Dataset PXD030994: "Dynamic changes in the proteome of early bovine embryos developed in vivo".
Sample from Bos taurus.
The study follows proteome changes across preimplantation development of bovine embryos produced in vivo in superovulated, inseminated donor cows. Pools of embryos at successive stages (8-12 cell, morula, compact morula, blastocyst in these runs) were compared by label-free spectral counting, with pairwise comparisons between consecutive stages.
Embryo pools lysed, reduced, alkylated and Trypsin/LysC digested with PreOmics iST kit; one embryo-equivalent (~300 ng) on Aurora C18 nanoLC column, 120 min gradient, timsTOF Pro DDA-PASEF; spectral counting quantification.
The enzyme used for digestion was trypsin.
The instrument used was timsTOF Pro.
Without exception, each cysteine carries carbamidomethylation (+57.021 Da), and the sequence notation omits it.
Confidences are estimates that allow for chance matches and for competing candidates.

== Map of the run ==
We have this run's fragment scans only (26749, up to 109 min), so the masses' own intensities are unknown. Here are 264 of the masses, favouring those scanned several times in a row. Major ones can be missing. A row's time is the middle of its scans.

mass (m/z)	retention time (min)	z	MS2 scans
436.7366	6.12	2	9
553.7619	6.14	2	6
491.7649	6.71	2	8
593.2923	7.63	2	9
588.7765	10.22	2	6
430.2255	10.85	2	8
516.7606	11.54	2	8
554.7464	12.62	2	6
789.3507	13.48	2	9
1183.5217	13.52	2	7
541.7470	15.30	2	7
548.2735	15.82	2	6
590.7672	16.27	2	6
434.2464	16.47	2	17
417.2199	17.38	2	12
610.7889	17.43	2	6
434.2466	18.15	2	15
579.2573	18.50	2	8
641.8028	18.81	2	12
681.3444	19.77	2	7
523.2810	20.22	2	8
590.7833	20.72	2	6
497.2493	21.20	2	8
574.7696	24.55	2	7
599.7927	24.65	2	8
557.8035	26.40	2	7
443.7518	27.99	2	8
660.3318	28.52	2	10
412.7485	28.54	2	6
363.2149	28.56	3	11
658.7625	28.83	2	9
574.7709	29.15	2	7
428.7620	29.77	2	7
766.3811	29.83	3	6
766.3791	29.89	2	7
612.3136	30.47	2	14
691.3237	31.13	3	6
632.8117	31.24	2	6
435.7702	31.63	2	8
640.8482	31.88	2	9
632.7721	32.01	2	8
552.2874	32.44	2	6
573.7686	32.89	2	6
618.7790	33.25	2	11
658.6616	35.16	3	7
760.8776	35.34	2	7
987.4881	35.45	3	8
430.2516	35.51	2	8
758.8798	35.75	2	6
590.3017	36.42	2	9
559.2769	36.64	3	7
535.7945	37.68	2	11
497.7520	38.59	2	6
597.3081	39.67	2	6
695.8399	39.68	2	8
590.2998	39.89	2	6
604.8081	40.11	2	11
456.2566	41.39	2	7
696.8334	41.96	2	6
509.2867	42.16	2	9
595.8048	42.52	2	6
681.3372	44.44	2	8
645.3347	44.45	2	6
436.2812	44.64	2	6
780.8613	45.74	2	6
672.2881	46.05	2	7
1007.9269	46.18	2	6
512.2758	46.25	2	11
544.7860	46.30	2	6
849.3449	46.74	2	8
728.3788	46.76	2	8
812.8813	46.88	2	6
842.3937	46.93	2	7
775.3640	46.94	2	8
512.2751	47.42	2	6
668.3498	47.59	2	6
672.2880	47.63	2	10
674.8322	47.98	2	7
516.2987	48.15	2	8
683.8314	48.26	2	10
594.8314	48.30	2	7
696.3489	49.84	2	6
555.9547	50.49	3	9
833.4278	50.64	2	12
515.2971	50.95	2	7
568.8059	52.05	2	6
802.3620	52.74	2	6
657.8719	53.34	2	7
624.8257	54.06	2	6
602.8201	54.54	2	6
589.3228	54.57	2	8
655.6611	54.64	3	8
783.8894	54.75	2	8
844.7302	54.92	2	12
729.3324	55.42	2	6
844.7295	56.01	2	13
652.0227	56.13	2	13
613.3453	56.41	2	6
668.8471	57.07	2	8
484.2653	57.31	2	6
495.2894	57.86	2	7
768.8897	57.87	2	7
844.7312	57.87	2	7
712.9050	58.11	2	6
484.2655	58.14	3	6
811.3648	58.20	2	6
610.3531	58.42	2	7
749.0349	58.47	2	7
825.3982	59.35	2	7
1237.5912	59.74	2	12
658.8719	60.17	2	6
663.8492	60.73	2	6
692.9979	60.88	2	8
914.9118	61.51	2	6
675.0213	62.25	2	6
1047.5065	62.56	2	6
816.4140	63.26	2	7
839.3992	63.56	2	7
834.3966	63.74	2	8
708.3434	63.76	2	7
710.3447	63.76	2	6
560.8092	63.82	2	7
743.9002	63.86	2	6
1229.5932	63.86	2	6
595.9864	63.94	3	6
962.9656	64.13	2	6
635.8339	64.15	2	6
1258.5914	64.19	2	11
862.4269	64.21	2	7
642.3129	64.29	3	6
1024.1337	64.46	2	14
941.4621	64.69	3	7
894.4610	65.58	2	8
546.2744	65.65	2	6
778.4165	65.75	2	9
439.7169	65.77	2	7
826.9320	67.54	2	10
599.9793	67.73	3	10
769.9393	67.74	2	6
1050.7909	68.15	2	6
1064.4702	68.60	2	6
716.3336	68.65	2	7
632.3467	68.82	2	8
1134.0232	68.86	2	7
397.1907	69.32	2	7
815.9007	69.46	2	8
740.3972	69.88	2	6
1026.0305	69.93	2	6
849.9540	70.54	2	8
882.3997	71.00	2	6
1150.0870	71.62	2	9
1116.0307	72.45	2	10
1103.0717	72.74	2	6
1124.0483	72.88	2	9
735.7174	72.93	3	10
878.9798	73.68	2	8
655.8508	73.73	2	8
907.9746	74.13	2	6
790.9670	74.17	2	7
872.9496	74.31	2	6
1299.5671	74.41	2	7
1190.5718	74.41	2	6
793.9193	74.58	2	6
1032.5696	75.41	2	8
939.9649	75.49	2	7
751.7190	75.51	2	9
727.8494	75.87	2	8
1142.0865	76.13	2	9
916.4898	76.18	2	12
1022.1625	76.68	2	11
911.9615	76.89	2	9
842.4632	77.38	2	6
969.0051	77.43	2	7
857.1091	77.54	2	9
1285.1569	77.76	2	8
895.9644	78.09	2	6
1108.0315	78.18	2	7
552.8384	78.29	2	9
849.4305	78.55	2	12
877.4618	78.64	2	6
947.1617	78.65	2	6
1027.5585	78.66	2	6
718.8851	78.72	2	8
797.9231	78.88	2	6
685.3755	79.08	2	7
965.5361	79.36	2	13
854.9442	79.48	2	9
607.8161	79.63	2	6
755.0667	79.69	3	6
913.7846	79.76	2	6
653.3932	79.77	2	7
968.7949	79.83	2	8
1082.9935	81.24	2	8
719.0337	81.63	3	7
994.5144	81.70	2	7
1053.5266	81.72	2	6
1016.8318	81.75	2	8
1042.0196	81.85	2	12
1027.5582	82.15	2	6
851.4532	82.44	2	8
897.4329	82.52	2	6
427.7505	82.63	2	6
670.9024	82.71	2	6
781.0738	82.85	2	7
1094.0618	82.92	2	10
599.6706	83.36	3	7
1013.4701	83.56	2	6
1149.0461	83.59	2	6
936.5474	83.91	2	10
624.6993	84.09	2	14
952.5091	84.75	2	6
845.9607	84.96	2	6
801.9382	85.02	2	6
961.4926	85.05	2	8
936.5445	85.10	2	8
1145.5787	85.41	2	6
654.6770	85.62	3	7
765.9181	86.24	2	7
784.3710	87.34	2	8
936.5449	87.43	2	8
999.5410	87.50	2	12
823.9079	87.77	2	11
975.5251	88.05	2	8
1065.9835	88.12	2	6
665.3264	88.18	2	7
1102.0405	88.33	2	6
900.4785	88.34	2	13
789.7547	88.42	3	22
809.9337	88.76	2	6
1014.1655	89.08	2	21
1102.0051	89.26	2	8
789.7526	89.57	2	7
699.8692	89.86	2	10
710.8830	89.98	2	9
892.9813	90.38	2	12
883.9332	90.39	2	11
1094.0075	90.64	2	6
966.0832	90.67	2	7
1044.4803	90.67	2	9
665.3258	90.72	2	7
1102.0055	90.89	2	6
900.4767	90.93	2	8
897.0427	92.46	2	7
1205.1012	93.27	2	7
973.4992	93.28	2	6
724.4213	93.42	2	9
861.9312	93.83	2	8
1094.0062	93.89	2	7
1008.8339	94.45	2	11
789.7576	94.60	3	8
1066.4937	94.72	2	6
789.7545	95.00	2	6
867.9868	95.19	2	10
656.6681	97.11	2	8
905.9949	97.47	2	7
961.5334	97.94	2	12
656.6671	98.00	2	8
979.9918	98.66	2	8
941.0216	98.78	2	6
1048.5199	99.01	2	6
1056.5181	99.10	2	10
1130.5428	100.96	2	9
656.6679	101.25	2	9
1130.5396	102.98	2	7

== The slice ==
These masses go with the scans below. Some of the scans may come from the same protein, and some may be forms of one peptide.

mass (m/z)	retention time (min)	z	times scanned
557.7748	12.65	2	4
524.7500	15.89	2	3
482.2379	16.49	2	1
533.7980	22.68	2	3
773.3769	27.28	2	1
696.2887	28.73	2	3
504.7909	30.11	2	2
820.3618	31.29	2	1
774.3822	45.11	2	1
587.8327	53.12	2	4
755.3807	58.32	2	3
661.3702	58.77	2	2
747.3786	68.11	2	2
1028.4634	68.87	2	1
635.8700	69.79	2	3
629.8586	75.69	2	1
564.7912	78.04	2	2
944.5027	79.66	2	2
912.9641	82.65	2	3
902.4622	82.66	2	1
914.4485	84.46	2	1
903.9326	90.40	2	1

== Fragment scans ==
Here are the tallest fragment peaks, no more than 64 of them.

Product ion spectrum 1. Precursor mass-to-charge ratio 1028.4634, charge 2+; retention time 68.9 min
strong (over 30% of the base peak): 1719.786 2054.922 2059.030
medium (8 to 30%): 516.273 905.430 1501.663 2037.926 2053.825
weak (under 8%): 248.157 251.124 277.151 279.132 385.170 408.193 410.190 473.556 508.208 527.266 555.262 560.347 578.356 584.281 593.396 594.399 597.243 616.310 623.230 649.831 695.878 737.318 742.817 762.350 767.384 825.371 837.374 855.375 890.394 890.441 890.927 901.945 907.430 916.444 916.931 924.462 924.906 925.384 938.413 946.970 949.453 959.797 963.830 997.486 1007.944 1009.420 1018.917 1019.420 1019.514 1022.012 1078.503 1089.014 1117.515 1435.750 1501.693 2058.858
Annotation: 248.157 is y2; 516.273 is y5; 905.430 is y8; 1117.515 is y10; 1501.693 is y14; 890.394 is y16++; 277.151 is b2; 408.193 is b3; 555.262 is b4; 742.817 is y14-NH3++; 527.266 is a4
ID: IYMFPEGTPDPEYPGNTK (highly likely, 90%)

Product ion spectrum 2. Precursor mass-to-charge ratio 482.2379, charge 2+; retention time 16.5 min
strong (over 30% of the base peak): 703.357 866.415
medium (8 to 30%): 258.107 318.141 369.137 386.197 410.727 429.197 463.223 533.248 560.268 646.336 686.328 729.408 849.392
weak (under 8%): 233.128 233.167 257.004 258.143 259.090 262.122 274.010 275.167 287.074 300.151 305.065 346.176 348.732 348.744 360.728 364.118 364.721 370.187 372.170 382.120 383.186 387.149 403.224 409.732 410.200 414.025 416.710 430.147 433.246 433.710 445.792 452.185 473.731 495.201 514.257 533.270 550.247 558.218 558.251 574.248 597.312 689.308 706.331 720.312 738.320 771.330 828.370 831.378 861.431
Annotation: 275.167 is y2; 533.248 is y4; 646.336 is y5; 703.357 is y6; 866.415 is y7; 433.710 is y7++; 318.141 is b3; 560.268 is b5; 689.308 is b6; 258.143 is y2-NH3; 386.197 is y3-H2O; 686.328 is y6-NH3; 849.392 is y7-NH3; 233.128 is a2; 473.731 is prec-NH3++; 258.107 is int. EQ; 259.090 is int. EE; 300.151 is int. GLE; 369.137 is int. EEQ-H2O; 372.170 is int. LEE; 387.149 is int. EEQ
ID: PYGLEEQK (almost certain, 99%)

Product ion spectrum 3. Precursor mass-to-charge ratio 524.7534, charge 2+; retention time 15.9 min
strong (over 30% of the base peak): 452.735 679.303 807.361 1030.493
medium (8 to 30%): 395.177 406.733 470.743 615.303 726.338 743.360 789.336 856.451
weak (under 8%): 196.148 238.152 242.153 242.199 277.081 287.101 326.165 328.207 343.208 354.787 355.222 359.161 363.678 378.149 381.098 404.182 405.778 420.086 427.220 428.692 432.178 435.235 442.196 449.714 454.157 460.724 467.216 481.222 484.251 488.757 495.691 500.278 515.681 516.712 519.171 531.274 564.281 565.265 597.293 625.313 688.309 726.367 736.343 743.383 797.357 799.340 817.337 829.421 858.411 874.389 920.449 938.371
Annotation: 435.235 is y3; 564.281 is y4; 679.303 is y5; 807.361 is y6; 404.182 is y6++; 920.449 is y7; 460.724 is y7++; 242.153 is b2; 874.389 is b7; 500.278 is y4-CH4SO; 615.303 is y5-CH4SO; 743.360 is y6-CH4SO; 789.336 is y6-H2O; 395.177 is y6-H2O++; 856.451 is y7-CH4SO; 467.216 is b4-H2O
ID: QLQDEM[Oxidation]LR (almost certain, 99%)

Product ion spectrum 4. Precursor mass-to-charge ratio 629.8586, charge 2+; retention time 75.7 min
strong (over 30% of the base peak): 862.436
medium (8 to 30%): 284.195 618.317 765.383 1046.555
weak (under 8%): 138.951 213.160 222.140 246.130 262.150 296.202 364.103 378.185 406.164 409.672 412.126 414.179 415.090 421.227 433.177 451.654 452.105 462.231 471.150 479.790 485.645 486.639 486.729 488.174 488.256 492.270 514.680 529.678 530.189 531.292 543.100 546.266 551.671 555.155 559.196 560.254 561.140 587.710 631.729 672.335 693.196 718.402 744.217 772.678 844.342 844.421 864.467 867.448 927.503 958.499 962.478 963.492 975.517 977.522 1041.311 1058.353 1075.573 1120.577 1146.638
Annotation: 262.150 is y2; 618.317 is y5; 765.383 is y6; 862.436 is y7; 975.517 is y8; 1046.555 is y9; 213.160 is b2; 284.195 is b3; 844.421 is y7-H2O; 958.499 is y8-NH3
ID: LVALPFQLDSR (almost certain, 99%)

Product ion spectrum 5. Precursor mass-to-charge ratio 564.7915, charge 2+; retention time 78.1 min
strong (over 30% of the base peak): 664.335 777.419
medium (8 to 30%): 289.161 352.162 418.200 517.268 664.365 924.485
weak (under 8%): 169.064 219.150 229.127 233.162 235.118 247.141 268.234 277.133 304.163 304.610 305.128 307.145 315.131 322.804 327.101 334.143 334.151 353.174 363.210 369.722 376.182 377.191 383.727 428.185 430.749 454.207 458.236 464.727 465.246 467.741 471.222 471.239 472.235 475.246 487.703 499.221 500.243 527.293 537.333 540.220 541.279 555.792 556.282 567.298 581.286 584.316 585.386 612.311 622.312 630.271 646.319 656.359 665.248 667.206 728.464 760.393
Annotation: 289.161 is y3; 418.200 is y4; 517.268 is y5; 664.335 is y6; 777.419 is y7; 924.485 is y8; 352.162 is b3; 465.246 is b4; 612.311 is b5; 500.243 is y5-NH3; 646.319 is y6-H2O; 760.393 is y7-NH3; 334.151 is b3-H2O; 584.316 is a5; 556.282 is prec-NH3++; 247.141 is int. FV; 376.182 is int. FVE
ID: GFFLFVEGGR (almost certain, 99%)

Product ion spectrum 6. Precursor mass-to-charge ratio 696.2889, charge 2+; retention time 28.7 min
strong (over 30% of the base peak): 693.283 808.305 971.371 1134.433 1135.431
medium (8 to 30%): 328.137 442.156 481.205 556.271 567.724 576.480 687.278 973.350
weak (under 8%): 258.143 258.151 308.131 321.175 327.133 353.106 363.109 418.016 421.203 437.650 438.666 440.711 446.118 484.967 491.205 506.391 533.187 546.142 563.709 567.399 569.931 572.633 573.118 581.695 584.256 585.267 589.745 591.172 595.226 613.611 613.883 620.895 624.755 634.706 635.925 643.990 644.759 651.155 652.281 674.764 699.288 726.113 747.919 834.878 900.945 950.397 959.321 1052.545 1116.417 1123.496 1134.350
Annotation: 321.175 is y3; 481.205 is y4; 693.283 is y6; 808.305 is y7; 971.371 is y8; 1134.433 is y9; 567.724 is y9++; 258.143 is b3; 421.203 is b4; 699.288 is b6; 1116.417 is y9-H2O; 687.278 is prec-H2O++; 327.133 is int. YY; 442.156 is int. YYD; 1135.431 is y9 isotope
ID: SGIYYDPDCSSK (almost certain, 99%)

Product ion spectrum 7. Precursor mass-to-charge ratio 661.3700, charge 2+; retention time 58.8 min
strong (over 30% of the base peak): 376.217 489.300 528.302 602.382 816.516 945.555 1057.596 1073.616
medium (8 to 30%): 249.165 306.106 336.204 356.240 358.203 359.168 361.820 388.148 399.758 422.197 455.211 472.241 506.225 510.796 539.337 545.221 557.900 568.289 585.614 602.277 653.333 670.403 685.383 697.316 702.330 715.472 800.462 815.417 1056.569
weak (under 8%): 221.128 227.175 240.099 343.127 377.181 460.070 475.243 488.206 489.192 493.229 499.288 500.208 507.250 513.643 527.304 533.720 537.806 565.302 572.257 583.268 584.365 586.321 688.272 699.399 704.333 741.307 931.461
Annotation: 376.217 is y3; 489.300 is y4; 602.382 is y5; 715.472 is y6; 816.516 is y7; 945.555 is y8; 1073.616 is y9; 377.181 is b3; 506.225 is b4; 358.203 is y3-H2O; 399.758 is y7-H2O++; 528.302 is y9-H2O++; 359.168 is b3-H2O; 488.206 is b4-H2O; 489.192 is b4-NH3; 815.417 is b7-H2O; 1056.569 is b9-H2O; 221.128 is a2; 227.175 is int. LL; 472.241 is int. QETL
ID: TFQETLLLQTK (almost certain, 99%)

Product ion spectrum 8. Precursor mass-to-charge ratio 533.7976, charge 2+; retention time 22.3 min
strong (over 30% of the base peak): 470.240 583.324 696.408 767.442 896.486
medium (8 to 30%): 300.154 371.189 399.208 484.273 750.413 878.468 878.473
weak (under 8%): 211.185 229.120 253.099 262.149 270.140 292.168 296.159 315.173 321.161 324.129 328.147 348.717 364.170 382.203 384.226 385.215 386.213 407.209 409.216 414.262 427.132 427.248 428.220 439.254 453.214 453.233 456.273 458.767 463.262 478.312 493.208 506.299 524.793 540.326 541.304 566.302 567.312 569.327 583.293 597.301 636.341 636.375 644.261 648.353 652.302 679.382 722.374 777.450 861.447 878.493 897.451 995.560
Annotation: 262.149 is y2; 399.208 is y3; 470.240 is y4; 583.324 is y5; 292.168 is y5++; 696.408 is y6; 767.442 is y7; 384.226 is y7++; 896.486 is y8; 995.560 is y9; 300.154 is b3; 371.189 is b4; 484.273 is b5; 453.214 is y4-NH3; 566.302 is y5-NH3; 679.382 is y6-NH3; 750.413 is y7-NH3; 878.493 is y8-H2O; 524.793 is prec-H2O++; 409.216 is int. LAHS; 427.248 is int. EALL
ID: AVEALLAHSR (almost certain, 99%)

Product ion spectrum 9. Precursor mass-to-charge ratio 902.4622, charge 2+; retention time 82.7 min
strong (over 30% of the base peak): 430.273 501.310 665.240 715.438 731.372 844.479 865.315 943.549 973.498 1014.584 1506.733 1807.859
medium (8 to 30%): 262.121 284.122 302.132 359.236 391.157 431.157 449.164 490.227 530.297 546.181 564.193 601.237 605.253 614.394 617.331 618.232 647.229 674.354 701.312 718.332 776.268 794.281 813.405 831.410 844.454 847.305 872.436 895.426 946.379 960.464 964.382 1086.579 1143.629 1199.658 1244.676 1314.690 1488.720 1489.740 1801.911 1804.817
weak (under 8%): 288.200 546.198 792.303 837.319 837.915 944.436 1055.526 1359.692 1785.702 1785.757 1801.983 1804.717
Annotation: 288.200 is y2; 530.297 is y4; 617.331 is y5; 674.354 is y6; 731.372 is y7; 844.454 is y8; 973.498 is y9; 1086.579 is y10; 1199.658 is y11; 1314.690 is y12; 262.121 is b2; 391.157 is b3; 490.227 is b4; 605.253 is b5; 718.332 is b6; 831.410 is b7; 960.464 is b8; 701.312 is b6-NH3; 813.405 is b7-H2O; 1055.526 is b9-H2O
ID: NFEVDLLEIGGSQNLR (almost certain, 99%)

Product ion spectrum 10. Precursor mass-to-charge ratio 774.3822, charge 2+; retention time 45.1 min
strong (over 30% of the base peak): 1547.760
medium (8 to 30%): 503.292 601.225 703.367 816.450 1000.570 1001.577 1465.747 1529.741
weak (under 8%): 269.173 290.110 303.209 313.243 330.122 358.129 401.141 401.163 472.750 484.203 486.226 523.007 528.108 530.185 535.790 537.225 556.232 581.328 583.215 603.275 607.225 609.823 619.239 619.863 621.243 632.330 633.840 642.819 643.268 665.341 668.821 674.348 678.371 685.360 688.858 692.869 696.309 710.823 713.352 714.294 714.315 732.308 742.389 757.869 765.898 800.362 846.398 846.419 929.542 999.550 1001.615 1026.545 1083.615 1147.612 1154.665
Annotation: 303.209 is y2; 503.292 is y4; 632.330 is y5; 703.367 is y6; 816.450 is y7; 929.542 is y8; 1000.570 is y9; 1147.612 is y10; 609.823 is y11++; 674.348 is y12++; 330.122 is b3; 401.163 is b4; 619.239 is b6; 732.308 is b7; 685.360 is y6-H2O; 665.341 is y12-H2O++; 484.203 is b5-CH4SO; 530.185 is b5-H2O; 601.225 is b6-H2O; 714.315 is b7-H2O; 742.389 is prec-CH4SO++; 1547.760 is prec; 486.226 is int. EAER
ID: EAEAM[Oxidation]ALLAEAERK (almost certain, 99%)

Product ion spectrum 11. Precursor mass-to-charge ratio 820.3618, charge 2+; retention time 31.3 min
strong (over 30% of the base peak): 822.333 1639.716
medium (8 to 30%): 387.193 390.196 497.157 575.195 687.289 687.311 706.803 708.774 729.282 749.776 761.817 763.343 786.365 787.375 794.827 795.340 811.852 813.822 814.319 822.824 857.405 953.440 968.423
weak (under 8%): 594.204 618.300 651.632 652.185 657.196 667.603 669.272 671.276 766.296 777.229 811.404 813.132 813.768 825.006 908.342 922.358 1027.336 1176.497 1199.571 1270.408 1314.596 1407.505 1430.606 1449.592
Annotation: 387.193 is y3; 687.311 is y6; 786.365 is y7; 857.405 is y8; 1199.571 is y11; 1314.596 is y12; 763.343 is y14++; 669.272 is b6; 953.440 is b9; 766.296 is b7-NH3; 811.852 is prec-NH3++; 1639.716 is prec
ID: NPNDDLNAVEGNPDR (almost certain, 99%)

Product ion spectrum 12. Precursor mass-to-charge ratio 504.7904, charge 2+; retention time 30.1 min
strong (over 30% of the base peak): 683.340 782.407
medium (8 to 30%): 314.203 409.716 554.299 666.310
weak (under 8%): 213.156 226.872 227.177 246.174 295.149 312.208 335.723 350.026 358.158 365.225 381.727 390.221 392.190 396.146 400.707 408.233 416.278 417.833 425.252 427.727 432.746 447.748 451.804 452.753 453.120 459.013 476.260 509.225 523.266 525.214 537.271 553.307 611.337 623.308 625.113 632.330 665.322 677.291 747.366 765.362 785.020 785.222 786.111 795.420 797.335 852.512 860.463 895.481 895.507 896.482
Annotation: 554.299 is y4; 683.340 is y5; 782.407 is y6; 295.149 is y2-NH3; 408.233 is y3-NH3; 537.271 is y4-NH3; 666.310 is y5-NH3; 213.156 is int. LV; 358.158 is int. VEE
ID: LLVEEIHR (almost certain, 99%)

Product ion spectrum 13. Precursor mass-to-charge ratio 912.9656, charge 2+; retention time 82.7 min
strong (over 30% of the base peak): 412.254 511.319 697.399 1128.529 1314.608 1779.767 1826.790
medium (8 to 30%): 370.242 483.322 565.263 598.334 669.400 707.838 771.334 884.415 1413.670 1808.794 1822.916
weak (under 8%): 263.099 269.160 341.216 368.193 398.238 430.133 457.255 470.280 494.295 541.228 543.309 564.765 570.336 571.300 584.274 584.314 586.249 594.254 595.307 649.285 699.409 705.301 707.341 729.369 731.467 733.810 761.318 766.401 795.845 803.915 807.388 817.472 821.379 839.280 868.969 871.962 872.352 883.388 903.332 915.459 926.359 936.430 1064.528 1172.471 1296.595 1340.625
Annotation: 586.249 is y4; 771.334 is y6; 884.415 is y7; 1128.529 is y9; 564.765 is y9++; 1314.608 is y10; 1413.670 is y11; 707.341 is y11++; 412.254 is b4; 511.319 is b5; 697.399 is b6; 1064.528 is y9-CH4SO; 1296.595 is y10-H2O; 649.285 is y10-NH3++; 494.295 is b5-NH3; 483.322 is a5; 669.400 is a6; 398.238 is int. VAQV; 707.838 is y11++ isotope
ID: IVAQVWPFLGQYM[Oxidation]EK (highly likely, 90%)

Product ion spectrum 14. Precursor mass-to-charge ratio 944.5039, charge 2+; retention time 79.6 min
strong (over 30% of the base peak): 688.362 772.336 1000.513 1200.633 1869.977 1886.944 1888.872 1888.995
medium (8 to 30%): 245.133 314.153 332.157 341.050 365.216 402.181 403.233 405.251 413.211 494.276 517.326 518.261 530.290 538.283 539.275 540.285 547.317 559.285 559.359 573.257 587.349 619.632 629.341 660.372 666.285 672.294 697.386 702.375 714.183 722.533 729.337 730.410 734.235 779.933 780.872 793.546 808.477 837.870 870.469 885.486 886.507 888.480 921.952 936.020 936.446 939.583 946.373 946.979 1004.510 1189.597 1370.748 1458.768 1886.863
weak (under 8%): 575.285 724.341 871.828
Annotation: 517.326 is y5; 885.486 is y9; 1000.513 is y10; 1200.633 is y12; 1370.748 is y14; 332.157 is b3; 518.261 is b5; 575.285 is b6; 688.362 is b7; 888.480 is b9; 314.153 is b3-H2O; 413.211 is b4-H2O; 870.469 is b9-H2O; 660.372 is a7
ID: M[Oxidation]ALVSGISLDPEAAIGVTK (highly likely, 90%)

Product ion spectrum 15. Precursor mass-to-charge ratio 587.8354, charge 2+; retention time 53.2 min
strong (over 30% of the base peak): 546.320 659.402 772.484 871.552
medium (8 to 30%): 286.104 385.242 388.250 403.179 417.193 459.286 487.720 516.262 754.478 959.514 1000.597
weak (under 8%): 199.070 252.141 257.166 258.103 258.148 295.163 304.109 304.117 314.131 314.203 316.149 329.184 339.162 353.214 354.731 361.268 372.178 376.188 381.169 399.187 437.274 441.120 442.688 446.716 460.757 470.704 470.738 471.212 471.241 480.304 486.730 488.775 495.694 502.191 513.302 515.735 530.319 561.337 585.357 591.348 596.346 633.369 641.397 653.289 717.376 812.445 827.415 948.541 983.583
Annotation: 388.250 is y3; 459.286 is y4; 546.320 is y5; 659.402 is y6; 772.484 is y7; 871.552 is y8; 1000.597 is y9; 304.109 is b3; 403.179 is b4; 516.262 is b5; 641.397 is y6-H2O; 754.478 is y7-H2O; 286.104 is b3-H2O; 314.203 is int. LLS; 316.149 is int. SEV; 385.242 is int. LLSA
ID: SSEVLLSALQK (almost certain, 99%)

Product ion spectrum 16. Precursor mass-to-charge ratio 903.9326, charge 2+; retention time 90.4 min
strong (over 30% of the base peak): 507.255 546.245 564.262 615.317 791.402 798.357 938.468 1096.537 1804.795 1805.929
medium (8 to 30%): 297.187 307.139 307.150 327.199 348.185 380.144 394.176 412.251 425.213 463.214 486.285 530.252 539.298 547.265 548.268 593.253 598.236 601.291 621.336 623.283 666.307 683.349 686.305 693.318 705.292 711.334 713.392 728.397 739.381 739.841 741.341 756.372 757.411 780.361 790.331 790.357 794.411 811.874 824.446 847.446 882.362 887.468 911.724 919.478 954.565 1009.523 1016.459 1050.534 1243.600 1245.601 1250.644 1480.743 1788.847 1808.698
Annotation: 307.139 is y2; 394.176 is y3; 507.255 is y4; 791.402 is y7; 938.468 is y8; 1096.537 is y10; 1243.600 is y11; 811.874 is y14++; 348.185 is b3; 463.214 is b4; 564.262 is b5; 711.334 is b6; 798.357 is b7; 1016.459 is b9; 546.245 is b5-H2O; 693.318 is b6-H2O; 780.361 is b7-H2O; 380.144 is int. YDT
ID: ALYDTFSAFGNILSCK (almost certain, 99%)

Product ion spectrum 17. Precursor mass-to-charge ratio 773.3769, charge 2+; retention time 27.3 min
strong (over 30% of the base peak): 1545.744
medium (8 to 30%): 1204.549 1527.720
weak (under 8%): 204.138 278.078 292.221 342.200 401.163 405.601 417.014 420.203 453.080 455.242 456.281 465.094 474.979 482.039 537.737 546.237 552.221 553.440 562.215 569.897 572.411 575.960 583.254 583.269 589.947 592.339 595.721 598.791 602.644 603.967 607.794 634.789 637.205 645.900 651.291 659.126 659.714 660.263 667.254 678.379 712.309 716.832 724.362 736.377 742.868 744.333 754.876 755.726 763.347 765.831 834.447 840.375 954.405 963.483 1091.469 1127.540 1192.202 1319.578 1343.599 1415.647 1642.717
Annotation: 420.203 is y4; 583.269 is y5; 712.309 is y6; 840.375 is y7; 954.405 is y8; 1091.469 is y9; 546.237 is y9++; 1204.549 is y10; 1319.578 is y11; 716.832 is y12++; 342.200 is b3; 592.339 is b5; 834.447 is b7; 963.483 is b8; 651.291 is y11-H2O++; 1415.647 is y12-NH3; 1545.744 is prec
ID: IIDLHNQEYSEGK (almost certain, 99%)

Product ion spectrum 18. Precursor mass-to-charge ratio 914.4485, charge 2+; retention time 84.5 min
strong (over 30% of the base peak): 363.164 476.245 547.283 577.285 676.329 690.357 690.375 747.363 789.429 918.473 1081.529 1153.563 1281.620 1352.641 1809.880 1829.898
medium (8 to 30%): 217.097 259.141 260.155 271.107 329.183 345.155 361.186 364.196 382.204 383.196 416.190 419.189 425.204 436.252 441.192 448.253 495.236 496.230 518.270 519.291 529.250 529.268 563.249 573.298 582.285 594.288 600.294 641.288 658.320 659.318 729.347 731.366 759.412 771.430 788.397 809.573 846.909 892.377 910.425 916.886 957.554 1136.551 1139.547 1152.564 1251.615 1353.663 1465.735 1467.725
Annotation: 577.285 is y5; 690.375 is y6; 789.429 is y7; 918.473 is y8; 1081.529 is y9; 1152.564 is y10; 1281.620 is y11; 1352.641 is y12; 1465.735 is y13; 363.164 is b3; 476.245 is b4; 547.283 is b5; 676.329 is b6; 747.363 is b7; 910.425 is b8; 1251.615 is b11; 771.430 is y7-H2O; 788.397 is y14-H2O++; 217.097 is b2-H2O; 345.155 is b3-H2O; 529.268 is b5-H2O; 658.320 is b6-H2O; 729.347 is b7-H2O; 448.253 is a4; 519.291 is a5; 329.183 is int. SQL
ID: FSQLAEAYEVLSDEVK (almost certain, 99%)

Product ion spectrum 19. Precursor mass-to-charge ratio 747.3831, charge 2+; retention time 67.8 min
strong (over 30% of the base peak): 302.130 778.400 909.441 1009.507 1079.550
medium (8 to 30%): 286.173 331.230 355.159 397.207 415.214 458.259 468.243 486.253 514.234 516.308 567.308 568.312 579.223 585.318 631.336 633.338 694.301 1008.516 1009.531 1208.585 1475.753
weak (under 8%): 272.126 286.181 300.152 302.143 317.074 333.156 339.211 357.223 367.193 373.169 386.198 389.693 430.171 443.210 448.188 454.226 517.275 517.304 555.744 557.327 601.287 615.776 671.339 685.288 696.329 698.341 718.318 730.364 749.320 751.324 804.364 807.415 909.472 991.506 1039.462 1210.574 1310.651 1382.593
Annotation: 331.230 is y3; 516.308 is y5; 631.336 is y6; 778.400 is y7; 909.441 is y8; 1008.516 is y9; 1079.550 is y10; 1208.585 is y11; 286.173 is b3; 415.214 is b4; 486.253 is b5; 585.318 is b6; 397.207 is b4-H2O; 468.243 is b5-H2O; 567.308 is b6-H2O; 698.341 is b7-H2O; 458.259 is a5; 557.327 is a6; 300.152 is int. EAV; 302.130 is int. TEA
ID: ALTEAVMFDNAIAK (almost certain, 99%)

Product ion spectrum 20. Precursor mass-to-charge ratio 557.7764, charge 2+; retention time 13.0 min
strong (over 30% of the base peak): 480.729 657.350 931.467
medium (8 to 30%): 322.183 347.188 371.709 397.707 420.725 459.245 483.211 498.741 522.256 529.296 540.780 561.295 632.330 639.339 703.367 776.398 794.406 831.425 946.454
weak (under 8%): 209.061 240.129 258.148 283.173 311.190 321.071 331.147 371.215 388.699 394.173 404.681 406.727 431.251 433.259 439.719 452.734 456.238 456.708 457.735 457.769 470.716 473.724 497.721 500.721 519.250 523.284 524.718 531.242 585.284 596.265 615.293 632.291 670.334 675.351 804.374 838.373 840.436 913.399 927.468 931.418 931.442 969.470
Annotation: 561.295 is y5; 632.330 is y6; 703.367 is y7; 831.425 is y8; 946.454 is y9; 473.724 is y9++; 522.256 is y10++; 483.211 is b5; 394.173 is b4-H2O
ID: APDQAAEIGSR (almost certain, 99%)

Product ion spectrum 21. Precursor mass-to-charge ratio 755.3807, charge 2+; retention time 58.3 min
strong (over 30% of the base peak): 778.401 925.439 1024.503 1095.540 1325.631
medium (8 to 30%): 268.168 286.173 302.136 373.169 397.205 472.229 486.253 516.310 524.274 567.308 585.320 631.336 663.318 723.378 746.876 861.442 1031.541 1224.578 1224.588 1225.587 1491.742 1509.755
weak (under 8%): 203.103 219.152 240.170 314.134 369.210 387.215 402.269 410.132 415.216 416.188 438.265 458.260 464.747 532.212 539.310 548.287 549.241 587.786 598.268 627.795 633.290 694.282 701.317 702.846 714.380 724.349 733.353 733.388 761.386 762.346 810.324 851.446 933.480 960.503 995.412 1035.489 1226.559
Compared with scan 19, the neutral mass is about 16.00 Da heavier. Shared peaks include that scan's b3, b4, b5, b6, y5, y6 and y7. Shifted by that mass: that scan's y8 to 925.439, y9 to 1024.503, y10 to 1095.540, y11 to 1224.588.
Annotation: 402.269 is y4; 516.310 is y5; 631.336 is y6; 778.401 is y7; 925.439 is y8; 1024.503 is y9; 1095.540 is y10; 1224.588 is y11; 1325.631 is y12; 663.318 is y12++; 286.173 is b3; 415.216 is b4; 486.253 is b5; 585.320 is b6; 761.386 is y7-NH3; 861.442 is y8-CH4SO; 960.503 is y9-CH4SO; 1031.541 is y10-CH4SO; 268.168 is b3-H2O; 397.205 is b4-H2O; 567.308 is b6-H2O; 458.260 is a5; 723.378 is prec-CH4SO++; 1509.755 is prec; 410.132 is int. M[Oxidation]FD
ID: ALTEAVM[Oxidation]FDNAIAK (almost certain, 99%)

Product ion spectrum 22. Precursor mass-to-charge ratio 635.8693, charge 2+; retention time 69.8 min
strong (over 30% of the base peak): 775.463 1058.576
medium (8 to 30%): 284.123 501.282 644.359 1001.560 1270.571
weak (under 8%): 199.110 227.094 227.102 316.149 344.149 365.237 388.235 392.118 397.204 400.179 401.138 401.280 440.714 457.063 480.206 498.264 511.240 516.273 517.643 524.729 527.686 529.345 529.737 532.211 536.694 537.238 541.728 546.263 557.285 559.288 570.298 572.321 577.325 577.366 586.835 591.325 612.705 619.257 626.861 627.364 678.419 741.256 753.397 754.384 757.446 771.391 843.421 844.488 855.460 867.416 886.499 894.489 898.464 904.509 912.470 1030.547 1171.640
Annotation: 577.366 is y5; 678.419 is y6; 775.463 is y7; 388.235 is y7++; 904.509 is y8; 1001.560 is y9; 501.282 is y9++; 1058.576 is y10; 898.464 is b9; 757.446 is y7-H2O; 886.499 is y8-H2O; 577.325 is y11-H2O++; 626.861 is prec-H2O++; 627.364 is prec-NH3++; 227.102 is int. PE; 284.123 is int. GPE; 397.204 is int. LGPE; 516.273 is int. PTGFL
ID: VLGPEPTGFLLK (almost certain, 99%)

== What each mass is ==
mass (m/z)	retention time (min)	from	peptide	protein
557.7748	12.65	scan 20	APDQAAEIGSR	TIMM50
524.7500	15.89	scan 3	QLQDEM[Oxidation]LR	LMNA
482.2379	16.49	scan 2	PYGLEEQK	ATP1B3
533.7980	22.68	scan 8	AVEALLAHSR	RSL1D1
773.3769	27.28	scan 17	IIDLHNQEYSEGK	CTSL (or a close relative)
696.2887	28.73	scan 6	SGIYYDPDCSSK	CTSL (or a close relative)
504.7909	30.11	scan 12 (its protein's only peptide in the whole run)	LLVEEIHR	ABRACL (rests on one peptide)
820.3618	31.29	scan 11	NPNDDLNAVEGNPDR	FCGBP
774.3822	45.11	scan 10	EAEAM[Oxidation]ALLAEAERK	NAPA
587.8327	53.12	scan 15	SSEVLLSALQK	MYO6
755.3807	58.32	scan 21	ALTEAVM[Oxidation]FDNAIAK	alkaline phosphatase (E1BJE3)
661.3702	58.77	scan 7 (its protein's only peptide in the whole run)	TFQETLLLQTK	OOSP1 (rests on one peptide)
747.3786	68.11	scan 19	ALTEAVMFDNAIAK	alkaline phosphatase (E1BJE3)
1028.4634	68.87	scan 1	IYMFPEGTPDPEYPGNTK	alkaline phosphatase (E1BJE3)
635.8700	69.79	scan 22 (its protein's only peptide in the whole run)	VLGPEPTGFLLK	ZDHHC13 (rests on one peptide)
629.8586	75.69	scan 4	LVALPFQLDSR	FCGBP
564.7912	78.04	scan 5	GFFLFVEGGR	alkaline phosphatase (E1BJE3)
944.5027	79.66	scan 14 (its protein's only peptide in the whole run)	M[Oxidation]ALVSGISLDPEAAIGVTK	STX16 (rests on one peptide)
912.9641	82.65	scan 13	IVAQVWPFLGQYM[Oxidation]EK	ESYT1
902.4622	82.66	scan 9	NFEVDLLEIGGSQNLR	ARL10
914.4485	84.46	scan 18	FSQLAEAYEVLSDEVK	DNAJA3
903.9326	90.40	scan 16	ALYDTFSAFGNILSCK	PABPC1

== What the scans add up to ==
- Scans 1, 5, 19 and 21: 3 peptides of alkaline phosphatase (LOC516378, E1BJE3). These scans cover residues 224-241, 324-333 and 346-359 of its 530 residues.
- Scans 4 and 11: 2 peptides of Fc gamma binding protein (FCGBP, A0AAA9SGY6). These scans cover residues 2156-2166 and 2216-2230 of its 3001 residues.
- Scans 6 and 17: 2 peptides of Procathepsin L (CTSL, P25975). These scans cover residues 58-70 and 262-273 of its 334 residues. Each could also come from a close relative.